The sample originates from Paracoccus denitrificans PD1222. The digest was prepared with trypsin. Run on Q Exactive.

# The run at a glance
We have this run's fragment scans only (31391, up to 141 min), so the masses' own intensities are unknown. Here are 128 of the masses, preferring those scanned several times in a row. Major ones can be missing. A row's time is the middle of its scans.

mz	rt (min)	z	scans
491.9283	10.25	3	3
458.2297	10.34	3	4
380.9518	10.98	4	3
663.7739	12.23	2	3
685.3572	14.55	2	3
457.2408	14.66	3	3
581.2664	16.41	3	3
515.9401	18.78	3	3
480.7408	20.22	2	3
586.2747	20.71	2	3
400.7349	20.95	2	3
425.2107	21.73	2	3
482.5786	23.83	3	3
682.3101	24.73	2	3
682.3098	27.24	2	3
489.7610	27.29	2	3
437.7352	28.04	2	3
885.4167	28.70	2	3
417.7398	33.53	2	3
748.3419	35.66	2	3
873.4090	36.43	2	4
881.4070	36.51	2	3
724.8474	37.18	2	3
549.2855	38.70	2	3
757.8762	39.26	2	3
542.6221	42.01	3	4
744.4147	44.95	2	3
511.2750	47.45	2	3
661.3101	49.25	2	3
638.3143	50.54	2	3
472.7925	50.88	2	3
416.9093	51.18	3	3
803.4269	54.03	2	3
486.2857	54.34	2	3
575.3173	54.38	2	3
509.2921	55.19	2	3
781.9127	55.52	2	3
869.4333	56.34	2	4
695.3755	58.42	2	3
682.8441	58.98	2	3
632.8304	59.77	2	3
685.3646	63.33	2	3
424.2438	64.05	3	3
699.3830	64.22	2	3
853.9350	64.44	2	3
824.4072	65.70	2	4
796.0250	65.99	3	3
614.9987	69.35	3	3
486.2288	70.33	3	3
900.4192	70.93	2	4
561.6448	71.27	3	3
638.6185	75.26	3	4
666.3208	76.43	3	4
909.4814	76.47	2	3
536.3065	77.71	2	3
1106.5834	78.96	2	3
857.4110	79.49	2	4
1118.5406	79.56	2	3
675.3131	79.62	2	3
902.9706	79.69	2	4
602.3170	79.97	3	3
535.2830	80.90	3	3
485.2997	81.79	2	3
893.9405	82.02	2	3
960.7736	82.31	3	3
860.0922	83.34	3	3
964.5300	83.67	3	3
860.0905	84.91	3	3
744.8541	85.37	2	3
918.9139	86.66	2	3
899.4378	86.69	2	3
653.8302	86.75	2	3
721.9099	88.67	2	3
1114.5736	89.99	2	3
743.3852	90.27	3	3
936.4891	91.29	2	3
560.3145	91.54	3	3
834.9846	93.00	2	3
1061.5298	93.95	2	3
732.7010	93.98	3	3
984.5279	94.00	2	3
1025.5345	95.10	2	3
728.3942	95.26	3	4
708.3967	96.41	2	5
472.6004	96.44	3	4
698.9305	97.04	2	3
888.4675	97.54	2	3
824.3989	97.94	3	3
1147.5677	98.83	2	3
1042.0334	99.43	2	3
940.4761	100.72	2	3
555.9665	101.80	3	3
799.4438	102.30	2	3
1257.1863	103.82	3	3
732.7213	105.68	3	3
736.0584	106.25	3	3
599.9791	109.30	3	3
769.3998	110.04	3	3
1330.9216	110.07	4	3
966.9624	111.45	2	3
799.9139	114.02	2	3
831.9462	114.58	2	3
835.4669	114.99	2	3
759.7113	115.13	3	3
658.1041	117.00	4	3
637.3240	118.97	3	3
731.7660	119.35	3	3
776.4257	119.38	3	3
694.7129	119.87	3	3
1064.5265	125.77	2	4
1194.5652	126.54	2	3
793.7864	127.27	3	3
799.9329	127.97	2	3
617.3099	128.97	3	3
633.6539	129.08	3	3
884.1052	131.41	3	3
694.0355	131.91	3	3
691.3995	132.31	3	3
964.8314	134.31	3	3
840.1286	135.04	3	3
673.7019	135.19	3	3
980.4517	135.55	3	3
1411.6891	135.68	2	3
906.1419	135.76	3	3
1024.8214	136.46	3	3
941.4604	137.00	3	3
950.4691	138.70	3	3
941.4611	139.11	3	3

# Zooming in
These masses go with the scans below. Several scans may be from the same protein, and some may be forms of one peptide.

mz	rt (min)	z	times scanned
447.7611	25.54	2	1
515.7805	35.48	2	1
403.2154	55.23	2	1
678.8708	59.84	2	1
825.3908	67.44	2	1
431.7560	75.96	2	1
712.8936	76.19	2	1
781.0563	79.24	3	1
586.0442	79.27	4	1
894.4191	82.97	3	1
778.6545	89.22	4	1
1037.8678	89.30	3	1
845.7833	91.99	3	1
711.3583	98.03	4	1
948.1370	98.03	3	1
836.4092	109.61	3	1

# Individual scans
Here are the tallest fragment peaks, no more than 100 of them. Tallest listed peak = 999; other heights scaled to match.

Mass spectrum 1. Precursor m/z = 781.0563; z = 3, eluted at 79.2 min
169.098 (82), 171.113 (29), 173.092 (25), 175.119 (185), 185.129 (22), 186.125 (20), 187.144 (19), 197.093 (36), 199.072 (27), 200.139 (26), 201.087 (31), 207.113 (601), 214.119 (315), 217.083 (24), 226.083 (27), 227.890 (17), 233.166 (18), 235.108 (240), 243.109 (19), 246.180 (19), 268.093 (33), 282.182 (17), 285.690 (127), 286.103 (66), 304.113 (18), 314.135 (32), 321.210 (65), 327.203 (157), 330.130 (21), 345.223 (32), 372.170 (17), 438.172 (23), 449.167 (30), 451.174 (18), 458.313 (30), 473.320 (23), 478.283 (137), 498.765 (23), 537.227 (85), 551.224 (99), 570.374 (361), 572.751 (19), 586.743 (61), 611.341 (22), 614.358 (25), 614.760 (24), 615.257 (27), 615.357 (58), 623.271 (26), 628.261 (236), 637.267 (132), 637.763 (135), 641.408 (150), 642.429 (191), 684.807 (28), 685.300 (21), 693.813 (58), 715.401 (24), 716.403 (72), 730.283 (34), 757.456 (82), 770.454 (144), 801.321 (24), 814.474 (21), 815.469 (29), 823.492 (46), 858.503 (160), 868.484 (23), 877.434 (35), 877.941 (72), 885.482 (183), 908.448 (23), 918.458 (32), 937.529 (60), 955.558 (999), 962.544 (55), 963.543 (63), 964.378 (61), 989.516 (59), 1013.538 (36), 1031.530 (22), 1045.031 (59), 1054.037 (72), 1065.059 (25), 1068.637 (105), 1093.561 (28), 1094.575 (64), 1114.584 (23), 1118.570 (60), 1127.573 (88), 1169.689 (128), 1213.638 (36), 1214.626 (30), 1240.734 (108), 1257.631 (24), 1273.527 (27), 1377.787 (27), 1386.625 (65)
Fragment annotation:
175.119	y(1) +R
345.223	y(3) +GL
458.313	y(4) +L
642.429	y(6) +AL
757.456	y(7) +D
858.503	y(8) +T
955.558	y(9) +P
478.283	y(9)²⁺
1068.637	y(10) +L
1169.689	y(11) +T
1240.734	y(12) +A
1377.787	y(13) +H
989.516	y(19)²⁺
1054.037	y(20)²⁺ +E
235.108	b(2) +AY
730.283	b(7)
801.321	b(8) +A
964.378	b(9) +Y
551.224	b(10)²⁺ +H
586.743	b(11)²⁺ +A
1273.527	b(12) +T
637.267	b(12)²⁺
1386.625	b(13) +L
693.813	b(13)²⁺
1045.031	y(20)-H2O²⁺
628.261	b(12)-H2O²⁺
684.807	b(13)-H2O²⁺
207.113	a(2)
171.113	LG internal
173.092	AT internal
185.129	AL internal
199.072	TD-H2O internal
217.083	TD internal
314.135	PTD internal
372.170	HAY internal
611.341	PTDALL internal
Interpretation: AYEDGGHAYHATLPTDALLGLR
Posterior probability: 0.99
Likely interfering peptide: VNLFIHVNFENQDEAPGLKR, charge 3, m/z 780.74; its peaks: b(2) 214.119, b(3) 327.203, y(4) 473.320, y(5) 570.374, y(6) 641.408, y(7) 770.454, y(8) 885.482, b(8) 937.529, y(9) 1013.538, b(10) 1213.638

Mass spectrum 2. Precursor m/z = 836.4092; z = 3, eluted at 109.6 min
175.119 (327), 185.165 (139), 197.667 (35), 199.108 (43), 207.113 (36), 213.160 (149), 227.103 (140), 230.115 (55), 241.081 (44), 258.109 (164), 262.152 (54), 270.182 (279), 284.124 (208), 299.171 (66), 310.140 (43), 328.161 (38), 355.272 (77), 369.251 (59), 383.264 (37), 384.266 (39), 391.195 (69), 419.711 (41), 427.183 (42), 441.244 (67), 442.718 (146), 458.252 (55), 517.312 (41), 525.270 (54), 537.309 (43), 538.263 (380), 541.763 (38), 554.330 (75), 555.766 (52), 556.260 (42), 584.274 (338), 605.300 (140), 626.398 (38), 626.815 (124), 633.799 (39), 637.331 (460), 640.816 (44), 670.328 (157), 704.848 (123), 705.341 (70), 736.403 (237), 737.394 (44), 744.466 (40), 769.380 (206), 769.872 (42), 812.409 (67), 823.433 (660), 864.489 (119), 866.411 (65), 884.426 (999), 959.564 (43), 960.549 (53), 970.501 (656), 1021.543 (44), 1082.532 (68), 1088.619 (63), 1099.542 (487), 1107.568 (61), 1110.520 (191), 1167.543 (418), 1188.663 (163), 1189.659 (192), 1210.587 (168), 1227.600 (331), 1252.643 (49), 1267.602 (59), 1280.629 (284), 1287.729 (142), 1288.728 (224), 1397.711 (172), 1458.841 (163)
Fragment annotation:
175.119	y(1) +R
391.195	y(3) +TD
538.263	y(4) +F
637.331	y(5) +V
736.403	y(6) +V
823.433	y(7) +S
970.501	y(8) +F
1099.542	y(9) +E
1227.600	y(10) +Q
1397.711	y(12) +GL
812.409	y(14)²⁺ +PE
458.252	b(4)
670.328	b(6) +PD
884.426	b(8) +VD
442.718	b(8)²⁺
1110.520	b(10) +PE
555.766	b(10)²⁺
1167.543	b(11) +G
584.274	b(11)²⁺
1280.629	b(12) +L
640.816	b(12)²⁺
704.848	b(13)²⁺ +Q
541.763	y(9)-NH3²⁺
1210.587	y(10)-NH3
605.300	y(10)-H2O²⁺
866.411	b(8)-H2O
1082.532	a(10)
199.108	PE-CO internal
227.103	PE internal
230.115	QE-CO internal
258.109	QE internal
284.124	PEG internal
299.171	GLQ internal
427.183	PDVD internal
525.270	PEGLQ internal
Interpretation: PGFRPDVDPEGLQEFSVVFTDR
Posterior probability: 0.99

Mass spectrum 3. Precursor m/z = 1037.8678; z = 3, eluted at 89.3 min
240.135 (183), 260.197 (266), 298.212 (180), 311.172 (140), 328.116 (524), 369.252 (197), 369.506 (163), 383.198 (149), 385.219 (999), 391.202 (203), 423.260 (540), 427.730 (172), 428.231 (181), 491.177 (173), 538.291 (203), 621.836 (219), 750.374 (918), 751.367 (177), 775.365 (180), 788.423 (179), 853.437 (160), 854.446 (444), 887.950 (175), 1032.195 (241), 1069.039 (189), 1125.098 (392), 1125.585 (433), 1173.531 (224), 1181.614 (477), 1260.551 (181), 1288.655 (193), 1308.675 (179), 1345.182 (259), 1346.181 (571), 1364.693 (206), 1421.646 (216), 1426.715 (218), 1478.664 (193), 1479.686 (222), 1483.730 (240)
Fragment annotation:
260.197	y(2) +IK
423.260	y(3) +Y
538.291	y(4) +D
750.374	y(6) +PD
385.219	b(3) +IRD
854.446	b(7)
427.730	b(7)²⁺
621.836	b(11)²⁺
788.423	b(14)²⁺ +PHV
1125.098	b(21)²⁺
1181.614	b(22)²⁺ +L
1345.182	b(25)²⁺ +PDD
1426.715	b(26)²⁺ +Y
1288.655	y(12)-H2O
1032.195	precursor-NH3³⁺
328.116	PDD internal
491.177	PDDY internal
428.231	b(7)²⁺ isotope
Interpretation: IRDTRPDAVFAPHVETAAGMILPDDYIK
Posterior probability: 0.90

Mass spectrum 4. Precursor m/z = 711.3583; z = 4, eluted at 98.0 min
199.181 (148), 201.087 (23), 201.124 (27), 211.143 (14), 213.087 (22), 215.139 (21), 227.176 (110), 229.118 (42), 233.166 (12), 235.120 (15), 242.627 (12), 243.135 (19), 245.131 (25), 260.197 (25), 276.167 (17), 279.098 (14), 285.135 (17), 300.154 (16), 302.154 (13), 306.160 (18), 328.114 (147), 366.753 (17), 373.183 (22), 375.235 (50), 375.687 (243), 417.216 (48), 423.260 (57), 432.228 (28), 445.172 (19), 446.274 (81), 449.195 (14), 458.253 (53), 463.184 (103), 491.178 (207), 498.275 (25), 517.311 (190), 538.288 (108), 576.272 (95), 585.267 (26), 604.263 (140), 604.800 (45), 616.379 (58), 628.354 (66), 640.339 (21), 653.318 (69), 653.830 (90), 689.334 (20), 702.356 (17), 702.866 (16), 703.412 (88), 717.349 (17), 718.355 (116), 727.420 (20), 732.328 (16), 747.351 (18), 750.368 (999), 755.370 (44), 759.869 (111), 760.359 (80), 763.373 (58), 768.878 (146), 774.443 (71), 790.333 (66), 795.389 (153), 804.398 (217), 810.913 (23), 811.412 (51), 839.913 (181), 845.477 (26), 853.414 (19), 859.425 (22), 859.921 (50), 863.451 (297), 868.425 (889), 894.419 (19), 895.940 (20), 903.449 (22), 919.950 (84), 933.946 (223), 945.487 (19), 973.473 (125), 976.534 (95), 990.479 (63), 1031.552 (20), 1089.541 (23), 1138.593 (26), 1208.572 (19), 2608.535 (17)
Relative to scan 3, this peptide measures about 269.18 Da lighter. Recurring here: that scan's y(2), y(3), y(4) and y(6). Shifted by that mass, divided by the ion's charge: scan 3's b(7) to 585.267 (b(5) here), b(14)²⁺ to 653.830 (b(12)²⁺ here).
Fragment annotation:
260.197	y(2) +IK
423.260	y(3) +Y
538.288	y(4) +D
653.318	y(5) +D
750.368	y(6) +P
375.687	y(6)²⁺
863.451	y(7) +L
432.228	y(7)²⁺
976.534	y(8) +I
373.183	b(3) +DTR
585.267	b(5) +PD
755.370	b(7) +AV
973.473	b(9) +FA
653.830	b(12)²⁺ +PHV
718.355	b(13)²⁺ +E
768.878	b(14)²⁺ +T
804.398	b(15)²⁺ +A
839.913	b(16)²⁺ +A
868.425	b(17)²⁺ +G
933.946	b(18)²⁺ +M
990.479	b(19)²⁺ +I
759.869	b(14)-H2O²⁺
760.359	b(14)-NH3²⁺
795.389	b(15)-H2O²⁺
859.425	b(17)-H2O²⁺
199.181	IL-CO internal
201.124	VE-CO internal
211.143	LP internal
213.087	PD internal
227.176	IL internal
229.118	VE internal
235.120	PH internal
245.131	MI internal
279.098	DY internal
302.154	GMI internal
328.114	PDD internal
491.178	PDDY internal
604.263	PDDYI internal
Interpretation: DTRPDAVFAPHVETAAGMILPDDYIK
Posterior probability: 0.99

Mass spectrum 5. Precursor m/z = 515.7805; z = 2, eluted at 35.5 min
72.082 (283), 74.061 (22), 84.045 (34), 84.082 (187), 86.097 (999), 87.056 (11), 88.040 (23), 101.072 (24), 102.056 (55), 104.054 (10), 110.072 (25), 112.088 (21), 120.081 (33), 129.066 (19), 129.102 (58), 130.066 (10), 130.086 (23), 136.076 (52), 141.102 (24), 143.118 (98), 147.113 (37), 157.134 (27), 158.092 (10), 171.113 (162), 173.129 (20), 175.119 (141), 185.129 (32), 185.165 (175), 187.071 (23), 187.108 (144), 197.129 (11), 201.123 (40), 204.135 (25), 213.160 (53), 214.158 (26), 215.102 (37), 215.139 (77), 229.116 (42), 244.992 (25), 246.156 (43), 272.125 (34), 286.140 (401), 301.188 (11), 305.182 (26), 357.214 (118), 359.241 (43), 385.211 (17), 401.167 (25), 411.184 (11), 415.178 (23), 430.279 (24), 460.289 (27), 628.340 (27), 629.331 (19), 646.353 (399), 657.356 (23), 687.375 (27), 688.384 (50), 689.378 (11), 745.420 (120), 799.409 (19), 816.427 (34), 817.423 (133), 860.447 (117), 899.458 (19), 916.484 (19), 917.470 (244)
Fragment annotation:
175.119	y(1) +R
246.156	y(2) +A
359.241	y(3) +L
460.289	y(4) +T
646.353	y(6) +EG
745.420	y(7) +V
860.447	y(8) +D
917.470	y(9) +G
171.113	b(2) +LG
286.140	b(3) +D
385.211	b(4) +V
158.092	y(1)-NH3
628.340	y(6)-H2O
629.331	y(6)-NH3
899.458	y(9)-H2O
143.118	a(2)
357.214	a(4)
157.134	LA-CO internal
185.129	LA internal
187.071	EG internal
187.108	DV-CO internal
197.129	TL-H2O internal
215.102	DV internal
215.139	TL internal
272.125	GDV internal
401.167	GDVE internal
72.082	V immonium
74.061	T immonium
84.045	E-H2O immonium
86.097	L/I immonium
88.040	D immonium
102.056	E immonium
112.088	R-NH3 immonium
Interpretation: LGDVEGTLAR
Posterior probability: 0.99

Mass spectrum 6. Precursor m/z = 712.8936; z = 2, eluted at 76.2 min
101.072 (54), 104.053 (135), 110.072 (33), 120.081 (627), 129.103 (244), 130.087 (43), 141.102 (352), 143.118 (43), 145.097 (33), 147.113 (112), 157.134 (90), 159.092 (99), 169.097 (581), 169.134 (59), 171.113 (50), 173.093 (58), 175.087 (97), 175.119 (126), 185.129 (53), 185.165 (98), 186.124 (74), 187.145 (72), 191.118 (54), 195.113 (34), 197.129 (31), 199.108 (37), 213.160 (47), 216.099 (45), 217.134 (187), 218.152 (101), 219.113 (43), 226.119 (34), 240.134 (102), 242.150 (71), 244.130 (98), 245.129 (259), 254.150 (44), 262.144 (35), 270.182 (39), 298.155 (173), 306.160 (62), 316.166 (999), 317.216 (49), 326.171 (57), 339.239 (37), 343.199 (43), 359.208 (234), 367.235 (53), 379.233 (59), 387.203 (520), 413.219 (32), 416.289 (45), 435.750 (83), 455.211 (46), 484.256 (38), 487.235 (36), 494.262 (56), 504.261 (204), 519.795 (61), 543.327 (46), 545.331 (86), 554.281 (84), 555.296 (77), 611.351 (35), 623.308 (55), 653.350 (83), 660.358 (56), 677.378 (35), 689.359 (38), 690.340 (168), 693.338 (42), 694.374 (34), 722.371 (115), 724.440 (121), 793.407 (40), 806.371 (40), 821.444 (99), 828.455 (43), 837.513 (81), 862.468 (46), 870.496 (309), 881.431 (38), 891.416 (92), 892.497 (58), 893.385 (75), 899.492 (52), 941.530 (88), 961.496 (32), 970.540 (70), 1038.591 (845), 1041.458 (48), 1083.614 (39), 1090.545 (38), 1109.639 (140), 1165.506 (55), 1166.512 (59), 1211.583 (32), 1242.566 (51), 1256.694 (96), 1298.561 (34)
Fragment annotation:
147.113	y(1) +K
218.152	y(2) +A
317.216	y(3) +V
416.289	y(4) +V
545.331	y(5) +E
660.358	y(6) +D
870.496	y(8) +PI
435.750	y(8)²⁺
941.530	y(9) +A
1038.591	y(10) +P
519.795	y(10)²⁺
1256.694	y(12) +FA
677.378	y(13)²⁺ +P
169.097	b(2) +AP
316.166	b(3) +F
387.203	b(4) +A
484.256	b(5) +P
555.296	b(6) +A
129.103	y(1)-H2O
130.087	y(1)-NH3
298.155	b(3)-H2O
1090.545	b(11)-H2O
141.102	a(2)
359.208	a(4)
143.118	VA-CO internal
171.113	VA internal
191.118	FA-CO internal
217.134	PF-CO internal
219.113	FA internal
240.134	APA internal
245.129	PF internal
270.182	VVA internal
326.171	PID internal
379.233	PAPI internal
413.219	PFAP internal
455.211	PIDE internal
494.262	PAPID internal
554.281	PIDEV internal
623.308	PAPIDE internal
653.350	PIDEVV internal
120.081	F immonium
Interpretation: APFAPAPIDEVVAK
Posterior probability: 0.99
Likely interfering peptide: ATGKPVGIIMGSQSDWPTMR, charge 3, m/z 711.36; its peaks: b(2) 173.093, y(1) 175.119, y(2) 306.160, y(4) 504.261, b(7) 611.351, y(5) 690.340, b(8) 724.440

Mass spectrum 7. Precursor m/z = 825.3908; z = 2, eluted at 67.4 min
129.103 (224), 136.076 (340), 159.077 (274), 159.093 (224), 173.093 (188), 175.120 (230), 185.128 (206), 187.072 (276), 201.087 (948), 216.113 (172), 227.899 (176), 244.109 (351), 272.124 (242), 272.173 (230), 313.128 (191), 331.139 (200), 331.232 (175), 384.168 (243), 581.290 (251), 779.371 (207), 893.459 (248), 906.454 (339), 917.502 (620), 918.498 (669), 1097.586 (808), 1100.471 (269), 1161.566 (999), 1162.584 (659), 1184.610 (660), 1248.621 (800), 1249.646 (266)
Fragment annotation:
175.120	y(1) +R
272.173	y(2) +P
906.454	y(8)
1161.566	y(11) +PSA
581.290	y(11)²⁺
1248.621	y(12) +S
244.109	b(2) +GW
331.139	b(3) +S
1097.586	y(11)-CH4SO
1184.610	y(12)-CH4SO
313.128	b(3)-H2O
384.168	b(4)-H2O
216.113	a(2)
272.124	SPS internal
159.093	W immonium
Interpretation: GWSASPSAGMVM(+15.99)LSPR
Posterior probability: 0.50
Other possibilities: GWSASPSAGM(+15.99)VMLSPR, probability 0.35

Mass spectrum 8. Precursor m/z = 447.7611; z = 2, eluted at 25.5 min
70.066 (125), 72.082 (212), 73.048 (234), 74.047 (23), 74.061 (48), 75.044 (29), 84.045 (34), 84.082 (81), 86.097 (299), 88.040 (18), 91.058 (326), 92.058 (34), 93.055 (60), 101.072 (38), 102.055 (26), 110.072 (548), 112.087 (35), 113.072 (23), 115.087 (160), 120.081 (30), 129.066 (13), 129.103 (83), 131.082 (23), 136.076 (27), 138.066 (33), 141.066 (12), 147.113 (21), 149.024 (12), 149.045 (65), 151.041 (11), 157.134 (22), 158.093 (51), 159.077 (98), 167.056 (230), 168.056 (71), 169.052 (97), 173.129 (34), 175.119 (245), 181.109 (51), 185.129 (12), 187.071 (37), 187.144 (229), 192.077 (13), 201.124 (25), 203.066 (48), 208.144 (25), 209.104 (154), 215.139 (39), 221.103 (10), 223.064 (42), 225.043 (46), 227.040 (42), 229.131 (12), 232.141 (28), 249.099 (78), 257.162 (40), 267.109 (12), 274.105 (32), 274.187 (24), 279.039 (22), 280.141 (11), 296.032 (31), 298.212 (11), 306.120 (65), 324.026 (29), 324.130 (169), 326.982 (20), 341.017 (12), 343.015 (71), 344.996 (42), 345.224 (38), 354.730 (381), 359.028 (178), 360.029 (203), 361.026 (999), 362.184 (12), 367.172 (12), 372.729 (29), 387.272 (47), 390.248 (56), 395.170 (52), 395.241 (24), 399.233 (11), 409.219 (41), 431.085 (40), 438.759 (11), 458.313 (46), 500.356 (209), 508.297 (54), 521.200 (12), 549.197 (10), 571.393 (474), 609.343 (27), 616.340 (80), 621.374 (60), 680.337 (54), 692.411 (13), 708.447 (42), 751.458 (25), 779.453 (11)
Fragment annotation:
175.119	y(1) +R
274.187	y(2) +V
387.272	y(3) +I
500.356	y(4) +L
571.393	y(5) +A
708.447	y(6) +H
354.730	y(6)²⁺
390.248	y(7)²⁺ +A
187.071	b(2) +DA
324.130	b(3) +H
395.170	b(4) +A
158.093	y(1)-NH3
257.162	y(2)-NH3
306.120	b(3)-H2O
88.040	a(1)
159.077	a(2)
367.172	a(4)
438.759	precursor-H2O²⁺
280.141	AHA internal
298.212	ALI internal
72.082	V immonium
86.097	L/I immonium
110.072	H immonium
112.087	R-NH3 immonium
Interpretation: DAHALIVR
Posterior probability: 0.99

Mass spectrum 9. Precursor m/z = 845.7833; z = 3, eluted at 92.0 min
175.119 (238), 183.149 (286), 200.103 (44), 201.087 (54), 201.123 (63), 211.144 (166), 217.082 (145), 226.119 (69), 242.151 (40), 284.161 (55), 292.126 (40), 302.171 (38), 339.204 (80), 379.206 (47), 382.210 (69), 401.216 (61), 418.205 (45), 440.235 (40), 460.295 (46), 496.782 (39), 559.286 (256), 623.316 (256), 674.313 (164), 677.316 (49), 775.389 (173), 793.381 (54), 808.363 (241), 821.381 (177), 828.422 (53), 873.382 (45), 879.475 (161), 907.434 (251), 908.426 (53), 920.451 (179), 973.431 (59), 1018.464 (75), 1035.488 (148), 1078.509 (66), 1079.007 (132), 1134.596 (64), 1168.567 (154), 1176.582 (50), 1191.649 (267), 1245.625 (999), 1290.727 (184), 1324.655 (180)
Fragment annotation:
175.119	y(1) +R
379.206	y(3) +GF
808.363	y(7)
907.434	y(8) +V
1035.488	y(9) +Q
1245.625	y(11) +PL
623.316	y(11)²⁺
460.295	b(4)
879.475	b(8)
440.235	b(8)²⁺
496.782	b(9)²⁺ +I
1191.649	b(12) +AAG
1290.727	b(13) +V
1018.464	y(9)-NH3
183.149	PL-CO internal
200.103	AAG internal
211.144	PL internal
242.151	QI internal
339.204	PLQ internal
Interpretation: KFLAAGYQIAAGVPLQVNEGEGFR
Posterior probability: 0.90
Likely interfering peptide: AAPQGVEFVFLDNER, charge 2, m/z 846.42; its peaks: y(3) 418.205, y(6) 793.381, y(9) 1168.567, y(11) 1324.655

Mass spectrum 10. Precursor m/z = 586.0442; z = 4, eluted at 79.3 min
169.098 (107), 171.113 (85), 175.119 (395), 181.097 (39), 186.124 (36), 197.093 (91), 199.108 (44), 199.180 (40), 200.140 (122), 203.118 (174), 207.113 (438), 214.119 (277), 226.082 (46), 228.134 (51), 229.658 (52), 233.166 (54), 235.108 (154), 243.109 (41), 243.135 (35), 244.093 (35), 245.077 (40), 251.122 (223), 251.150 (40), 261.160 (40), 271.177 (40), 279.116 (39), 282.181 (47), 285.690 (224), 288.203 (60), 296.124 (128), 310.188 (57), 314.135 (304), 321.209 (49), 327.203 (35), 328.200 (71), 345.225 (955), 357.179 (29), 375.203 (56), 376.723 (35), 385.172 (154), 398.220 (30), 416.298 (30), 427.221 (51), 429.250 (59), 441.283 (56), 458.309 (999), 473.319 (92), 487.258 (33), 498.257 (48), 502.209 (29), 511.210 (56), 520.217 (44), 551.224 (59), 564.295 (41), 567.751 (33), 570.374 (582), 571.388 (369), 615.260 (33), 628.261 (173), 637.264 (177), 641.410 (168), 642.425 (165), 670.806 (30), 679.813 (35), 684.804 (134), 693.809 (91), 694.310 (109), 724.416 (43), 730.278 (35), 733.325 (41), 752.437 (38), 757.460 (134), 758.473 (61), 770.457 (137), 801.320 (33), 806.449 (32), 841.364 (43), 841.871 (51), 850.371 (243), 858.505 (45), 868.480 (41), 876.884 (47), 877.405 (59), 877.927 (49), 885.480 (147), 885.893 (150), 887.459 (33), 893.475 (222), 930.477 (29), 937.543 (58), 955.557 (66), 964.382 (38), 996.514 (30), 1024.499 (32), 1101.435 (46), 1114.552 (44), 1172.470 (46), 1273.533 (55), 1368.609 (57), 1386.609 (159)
Same neutral mass as scan 1, at another charge and at about the same time. The peaks in common include scan 1's b(13)²⁺, y(1), y(3), y(4), y(6), y(7), y(8) and y(9).
Fragment annotation:
175.119	y(1) +R
288.203	y(2) +L
345.225	y(3) +G
458.309	y(4) +L
229.658	y(4)²⁺
571.388	y(5) +L
642.425	y(6) +A
757.460	y(7) +D
858.505	y(8) +T
955.557	y(9) +P
806.449	y(15)²⁺
235.108	b(2) +AY
730.278	b(7)
801.320	b(8) +A
964.382	b(9) +Y
1101.435	b(10) +H
551.224	b(10)²⁺
1172.470	b(11) +A
1273.533	b(12) +T
637.264	b(12)²⁺
1386.609	b(13) +L
693.809	b(13)²⁺
850.371	b(16)²⁺ +PTD
885.893	b(17)²⁺ +A
271.177	y(2)-NH3
328.200	y(3)-NH3
441.283	y(4)-NH3
937.543	y(9)-H2O
628.261	b(12)-H2O²⁺
1368.609	b(13)-H2O
684.804	b(13)-H2O²⁺
733.325	b(14)-H2O²⁺
841.364	b(16)-H2O²⁺
876.884	b(17)-H2O²⁺
207.113	a(2)
171.113	LG internal
181.097	PT-H2O internal
199.108	PT internal
245.077	ED internal
296.124	PTD-H2O internal
314.135	PTD internal
385.172	PTDA internal
427.221	LPTD internal
498.257	PTDAL internal
694.310	b(13)²⁺ isotope
841.871	b(16)-H2O²⁺ isotope
Interpretation: AYEDGGHAYHATLPTDALLGLR
Posterior probability: 0.99
Likely interfering peptide: VNLFIHVNFENQDEAPGLKR, charge 4, m/z 585.81; its peaks: b(2) 214.119, b(3) 327.203, y(3) 416.298, y(4) 473.319, y(5) 570.374, y(6) 641.410, b(6) 724.416, y(7) 770.457, y(8) 885.480

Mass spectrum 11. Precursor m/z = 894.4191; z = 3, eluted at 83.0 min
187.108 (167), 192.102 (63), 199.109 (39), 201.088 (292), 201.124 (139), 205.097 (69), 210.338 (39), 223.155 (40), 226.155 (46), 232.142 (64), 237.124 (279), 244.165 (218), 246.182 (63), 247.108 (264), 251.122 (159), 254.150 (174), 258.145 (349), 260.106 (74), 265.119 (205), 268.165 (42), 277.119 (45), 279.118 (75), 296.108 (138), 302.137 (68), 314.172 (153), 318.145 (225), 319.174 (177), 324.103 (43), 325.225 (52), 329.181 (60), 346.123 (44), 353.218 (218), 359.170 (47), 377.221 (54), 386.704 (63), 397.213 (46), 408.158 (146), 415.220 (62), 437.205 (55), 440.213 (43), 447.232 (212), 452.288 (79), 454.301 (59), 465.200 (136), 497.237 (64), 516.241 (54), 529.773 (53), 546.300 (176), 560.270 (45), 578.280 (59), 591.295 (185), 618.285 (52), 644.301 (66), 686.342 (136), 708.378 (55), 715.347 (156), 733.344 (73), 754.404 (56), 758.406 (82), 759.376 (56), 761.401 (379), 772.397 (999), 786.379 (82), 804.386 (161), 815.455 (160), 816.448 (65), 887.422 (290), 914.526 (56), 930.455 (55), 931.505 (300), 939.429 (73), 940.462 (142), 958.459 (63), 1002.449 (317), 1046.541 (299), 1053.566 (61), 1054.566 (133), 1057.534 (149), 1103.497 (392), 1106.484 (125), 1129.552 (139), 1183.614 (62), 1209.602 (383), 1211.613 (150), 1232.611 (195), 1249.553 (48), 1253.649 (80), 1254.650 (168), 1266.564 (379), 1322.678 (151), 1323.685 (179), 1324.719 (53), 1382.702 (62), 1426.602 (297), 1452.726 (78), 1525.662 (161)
Fragment annotation:
232.142	y(2) +GR
319.174	y(3) +S
447.232	y(4) +Q
546.300	y(5) +V
772.397	y(7) +PE
386.704	y(7)²⁺
887.422	y(8) +D
1002.449	y(9) +D
1103.497	y(10) +T
1266.564	y(11) +Y
1426.602	y(12) +C(+57.02)
1525.662	y(13) +V
187.108	b(2) +SV
258.145	b(3) +A
329.181	b(4) +A
804.386	b(9)
958.459	b(11) +PG
1057.534	b(12) +V
440.213	b(5)-H2O
497.237	b(6)-H2O
644.301	b(7)-H2O
715.347	b(8)-H2O
786.379	b(9)-H2O
940.462	b(11)-H2O
254.150	PGV internal
353.218	PGVV internal
452.288	PGVVV internal
Interpretation: SVAAEGFAAPGVVVC(+57.02)YTDDPEVQSGR
Posterior probability: 0.99
Likely interfering peptide: YTAELYDGIGLTEDVK, charge 2, m/z 893.94; its peaks: y(2) 246.182, b(2) 265.119, b(4) 465.200, b(5) 578.280, y(7) 761.401, y(9) 931.505, y(10) 1046.541, y(11) 1209.602, y(12) 1322.678

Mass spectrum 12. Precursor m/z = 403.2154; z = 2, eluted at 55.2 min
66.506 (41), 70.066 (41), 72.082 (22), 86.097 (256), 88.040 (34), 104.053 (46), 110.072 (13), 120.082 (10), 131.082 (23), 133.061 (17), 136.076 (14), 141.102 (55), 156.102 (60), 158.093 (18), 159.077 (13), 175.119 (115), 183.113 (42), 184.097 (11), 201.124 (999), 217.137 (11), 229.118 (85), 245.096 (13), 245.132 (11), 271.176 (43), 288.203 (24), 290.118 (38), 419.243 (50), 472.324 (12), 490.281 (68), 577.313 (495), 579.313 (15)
Fragment annotation:
175.119	y(1) +R
288.203	y(2) +L
419.243	y(3) +M
490.281	y(4) +A
577.313	y(5) +S
229.118	b(2) +DI
158.093	y(1)-NH3
271.176	y(2)-NH3
88.040	a(1)
201.124	a(2)
131.082	SA-CO internal
159.077	SA internal
217.137	ML-CO internal
245.132	ML internal
290.118	SAM internal
86.097	L/I immonium
104.053	M immonium
Interpretation: DISAMLR
Posterior probability: 0.99

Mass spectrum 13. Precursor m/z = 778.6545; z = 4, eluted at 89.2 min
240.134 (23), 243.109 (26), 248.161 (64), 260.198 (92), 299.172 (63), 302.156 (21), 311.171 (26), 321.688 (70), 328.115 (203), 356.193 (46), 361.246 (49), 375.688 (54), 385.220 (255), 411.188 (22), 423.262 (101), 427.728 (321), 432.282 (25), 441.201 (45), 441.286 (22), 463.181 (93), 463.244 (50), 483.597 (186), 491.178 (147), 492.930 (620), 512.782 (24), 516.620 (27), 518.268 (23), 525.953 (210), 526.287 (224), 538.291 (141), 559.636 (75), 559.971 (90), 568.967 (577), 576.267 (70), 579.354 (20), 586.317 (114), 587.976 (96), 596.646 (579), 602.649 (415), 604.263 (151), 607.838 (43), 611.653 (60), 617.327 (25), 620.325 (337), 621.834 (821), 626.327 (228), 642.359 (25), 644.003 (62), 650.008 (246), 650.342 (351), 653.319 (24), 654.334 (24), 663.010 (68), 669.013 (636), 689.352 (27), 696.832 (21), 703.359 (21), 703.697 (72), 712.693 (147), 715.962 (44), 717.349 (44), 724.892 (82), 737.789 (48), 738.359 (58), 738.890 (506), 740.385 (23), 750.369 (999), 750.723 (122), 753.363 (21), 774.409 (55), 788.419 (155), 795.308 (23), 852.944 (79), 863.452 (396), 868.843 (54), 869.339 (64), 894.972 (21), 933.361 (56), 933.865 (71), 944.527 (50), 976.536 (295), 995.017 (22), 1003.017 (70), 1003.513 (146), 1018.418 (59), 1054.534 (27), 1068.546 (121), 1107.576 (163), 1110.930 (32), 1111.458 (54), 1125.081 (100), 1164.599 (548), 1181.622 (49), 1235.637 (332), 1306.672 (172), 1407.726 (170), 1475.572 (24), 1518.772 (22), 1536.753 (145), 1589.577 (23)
The same neutral mass as scan 3, in a different charge state and at about the same time. Recurring here: scan 3's b(11)²⁺, b(14)²⁺, b(21)²⁺, b(22)²⁺, y(2), y(3), y(4) and y(6).
Fragment annotation:
260.198	y(2) +IK
423.262	y(3) +Y
538.291	y(4) +D
653.319	y(5) +D
750.369	y(6) +P
375.688	y(6)²⁺
863.452	y(7) +L
976.536	y(8) +I
1107.576	y(9) +M
1164.599	y(10) +G
1235.637	y(11) +A
1306.672	y(12) +A
1407.726	y(13) +T
1536.753	y(14) +E
385.220	b(3) +IRD
321.688	b(5)²⁺ +TR
427.728	b(7)²⁺ +PD
463.244	b(8)²⁺ +A
512.782	b(9)²⁺ +V
586.317	b(10)²⁺ +F
621.834	b(11)²⁺ +A
738.890	b(13)²⁺ +PH
492.930	b(13)³⁺
788.419	b(14)²⁺ +V
525.953	b(14)³⁺
852.944	b(15)²⁺ +E
568.967	b(15)³⁺
602.649	b(16)³⁺ +T
626.327	b(17)³⁺ +A
650.008	b(18)³⁺ +A
1003.017	b(19)²⁺ +G
669.013	b(19)³⁺
1068.546	b(20)²⁺ +M
712.693	b(20)³⁺
1125.081	b(21)²⁺ +I
1181.622	b(22)²⁺ +L
302.156	GMI internal
328.115	PDD internal
441.201	LPDD internal
491.178	PDDY internal
604.263	PDDYI internal
526.287	b(14)³⁺ isotope
650.342	b(18)³⁺ isotope
1003.513	b(19)²⁺ isotope
Interpretation: IRDTRPDAVFAPHVETAAGMILPDDYIK
Posterior probability: 0.99

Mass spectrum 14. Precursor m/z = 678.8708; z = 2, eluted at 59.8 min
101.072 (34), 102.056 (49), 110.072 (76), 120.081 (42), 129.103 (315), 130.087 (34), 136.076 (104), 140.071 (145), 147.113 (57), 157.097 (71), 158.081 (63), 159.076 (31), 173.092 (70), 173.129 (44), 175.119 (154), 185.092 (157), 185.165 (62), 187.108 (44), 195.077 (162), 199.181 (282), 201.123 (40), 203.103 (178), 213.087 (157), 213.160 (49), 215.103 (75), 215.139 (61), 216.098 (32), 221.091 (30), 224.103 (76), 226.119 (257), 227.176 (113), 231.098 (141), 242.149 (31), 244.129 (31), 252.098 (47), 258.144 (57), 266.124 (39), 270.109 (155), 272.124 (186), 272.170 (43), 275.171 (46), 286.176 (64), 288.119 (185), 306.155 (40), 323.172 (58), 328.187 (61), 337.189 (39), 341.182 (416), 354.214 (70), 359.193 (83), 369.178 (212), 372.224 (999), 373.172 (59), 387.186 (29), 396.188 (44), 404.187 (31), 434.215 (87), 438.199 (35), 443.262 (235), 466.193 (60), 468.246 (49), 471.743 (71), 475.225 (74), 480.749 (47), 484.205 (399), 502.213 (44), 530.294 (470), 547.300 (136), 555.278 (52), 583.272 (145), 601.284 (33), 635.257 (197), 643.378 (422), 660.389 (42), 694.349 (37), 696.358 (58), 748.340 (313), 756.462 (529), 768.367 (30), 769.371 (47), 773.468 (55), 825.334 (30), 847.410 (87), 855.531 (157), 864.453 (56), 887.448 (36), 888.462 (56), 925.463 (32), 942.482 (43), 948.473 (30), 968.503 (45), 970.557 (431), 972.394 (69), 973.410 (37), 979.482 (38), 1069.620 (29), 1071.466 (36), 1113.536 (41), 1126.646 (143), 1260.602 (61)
Fragment annotation:
147.113	y(1) +K
275.171	y(2) +Q
372.224	y(3) +P
443.262	y(4) +A
530.294	y(5) +S
643.378	y(6) +I
756.462	y(7) +L
855.531	y(8) +V
970.557	y(9) +D
1069.620	y(10) +V
1126.646	y(11) +G
231.098	b(2) +ET
288.119	b(3) +G
387.186	b(4) +V
502.213	b(5) +D
601.284	b(6) +V
129.103	y(1)-H2O
130.087	y(1)-NH3
258.144	y(2)-NH3
354.214	y(3)-H2O
213.087	b(2)-H2O
270.109	b(3)-H2O
369.178	b(4)-H2O
484.205	b(5)-H2O
583.272	b(6)-H2O
696.358	b(7)-H2O
102.056	a(1)
203.103	a(2)
359.193	a(4)
157.097	GV internal
159.076	TG internal
173.129	IS-CO internal
185.165	VL-CO internal
187.108	VD-CO internal
199.181	LI-CO internal
201.123	IS internal
213.160	VL internal
215.103	VD internal
226.119	PQ internal
227.176	LI internal
272.124	GVD internal
328.187	DVL internal
373.172	TGVD internal
101.072	Q immonium
Interpretation: ETGVDVLISAPQK
Posterior probability: 0.99

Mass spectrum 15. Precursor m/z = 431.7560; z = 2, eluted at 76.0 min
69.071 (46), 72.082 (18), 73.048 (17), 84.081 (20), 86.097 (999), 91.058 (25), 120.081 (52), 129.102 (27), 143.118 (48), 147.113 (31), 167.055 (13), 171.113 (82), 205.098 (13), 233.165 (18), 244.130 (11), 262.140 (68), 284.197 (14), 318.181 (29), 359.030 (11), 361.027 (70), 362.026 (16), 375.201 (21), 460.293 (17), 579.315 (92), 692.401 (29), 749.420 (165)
Fragment annotation:
147.113	y(1) +K
262.140	y(2) +D
579.315	y(5) +FGL
692.401	y(6) +L
749.420	y(7) +G
171.113	b(2) +IG
284.197	b(3) +L
129.102	y(1)-H2O
244.130	y(2)-H2O
143.118	a(2)
205.098	FG internal
318.181	GLF internal
375.201	GLFG internal
84.081	K-NH3 immonium
86.097	L/I immonium
120.081	F immonium
Interpretation: IGLFGLDK
Posterior probability: 0.99

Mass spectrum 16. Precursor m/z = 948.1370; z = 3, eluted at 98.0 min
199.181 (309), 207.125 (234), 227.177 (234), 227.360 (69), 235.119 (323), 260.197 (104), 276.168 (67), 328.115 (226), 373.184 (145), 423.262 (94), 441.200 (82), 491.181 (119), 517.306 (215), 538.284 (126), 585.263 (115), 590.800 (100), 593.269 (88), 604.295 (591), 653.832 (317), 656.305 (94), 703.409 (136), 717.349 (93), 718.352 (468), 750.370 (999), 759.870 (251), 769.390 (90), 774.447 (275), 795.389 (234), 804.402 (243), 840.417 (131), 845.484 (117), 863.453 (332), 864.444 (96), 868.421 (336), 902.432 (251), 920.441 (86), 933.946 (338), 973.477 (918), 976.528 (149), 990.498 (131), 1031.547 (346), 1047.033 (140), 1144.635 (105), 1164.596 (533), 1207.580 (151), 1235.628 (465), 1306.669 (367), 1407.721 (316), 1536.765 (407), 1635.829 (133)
The same neutral mass as scan 4, at another charge and at about the same time. Shared peaks include that scan's b(18)²⁺, b(19)²⁺, y(2), y(3), y(4), y(6), y(7) and y(8).
Fragment annotation:
260.197	y(2) +IK
423.262	y(3) +Y
538.284	y(4) +D
750.370	y(6) +PD
863.453	y(7) +L
976.528	y(8) +I
1164.596	y(10) +GM
1235.628	y(11) +A
1407.721	y(13) +TA
1635.829	y(15) +VE
373.184	b(3) +DTR
585.263	b(5) +PD
656.305	b(6) +A
902.432	b(8) +VF
973.477	b(9) +A
1207.580	b(11) +PH
604.295	b(11)²⁺
1306.669	b(12) +V
653.832	b(12)²⁺
718.352	b(13)²⁺ +E
1536.765	b(14) +T
804.402	b(15)²⁺ +A
868.421	b(17)²⁺ +AG
933.946	b(18)²⁺ +M
990.498	b(19)²⁺ +I
1047.033	b(20)²⁺ +L
759.870	b(14)-H2O²⁺
795.389	b(15)-H2O²⁺
199.181	IL-CO internal
207.125	PH-CO internal
227.177	IL internal
235.119	PH internal
328.115	PDD internal
441.200	LPDD internal
491.181	PDDY internal
Interpretation: DTRPDAVFAPHVETAAGMILPDDYIK
Posterior probability: 0.99

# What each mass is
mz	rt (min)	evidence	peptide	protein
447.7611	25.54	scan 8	DAHALIVR	Aminotransferase, class V (A1B1V2)
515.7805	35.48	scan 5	LGDVEGTLAR	Aminotransferase, class V (A1B1V2)
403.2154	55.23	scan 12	DISAMLR	Aminotransferase, class V (A1B1V2)
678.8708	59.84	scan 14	ETGVDVLISAPQK	Aminotransferase, class V (A1B1V2)
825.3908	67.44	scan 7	GWSASPSAGMVM(+15.99)LSPR (site uncertain)	Aminotransferase, class V (A1B1V2)
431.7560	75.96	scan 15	IGLFGLDK	Aminotransferase, class V (A1B1V2)
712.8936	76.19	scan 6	APFAPAPIDEVVAK	Aminotransferase, class V (A1B1V2)
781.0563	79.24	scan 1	AYEDGGHAYHATLPTDALLGLR	Aminotransferase, class V (A1B1V2)
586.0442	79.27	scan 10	AYEDGGHAYHATLPTDALLGLR	Aminotransferase, class V (A1B1V2)
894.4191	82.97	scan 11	SVAAEGFAAPGVVVC(+57.02)YTDDPEVQSGR	Aminotransferase, class V (A1B1V2)
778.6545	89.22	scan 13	IRDTRPDAVFAPHVETAAGMILPDDYIK	Aminotransferase, class V (A1B1V2)
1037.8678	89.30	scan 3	IRDTRPDAVFAPHVETAAGMILPDDYIK	Aminotransferase, class V (A1B1V2)
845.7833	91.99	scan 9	KFLAAGYQIAAGVPLQVNEGEGFR	Aminotransferase, class V (A1B1V2)
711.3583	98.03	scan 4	DTRPDAVFAPHVETAAGMILPDDYIK	Aminotransferase, class V (A1B1V2)
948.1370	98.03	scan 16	DTRPDAVFAPHVETAAGMILPDDYIK	Aminotransferase, class V (A1B1V2)
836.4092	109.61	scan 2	PGFRPDVDPEGLQEFSVVFTDR	Aminotransferase, class V (A1B1V2)

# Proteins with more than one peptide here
- Scans 1, 2, 3, 4, 5, 6, 7, 8, 9, 10, 11, 12, 13, 14, 15 and 16: 13 peptides of Aminotransferase, class V (Pden_1395, A1B1V2). These scans cover residues 2-23, 38-44, 73-80, 115-156, 185-213, 239-260, 296-345 and 349-366 of its 375 residues.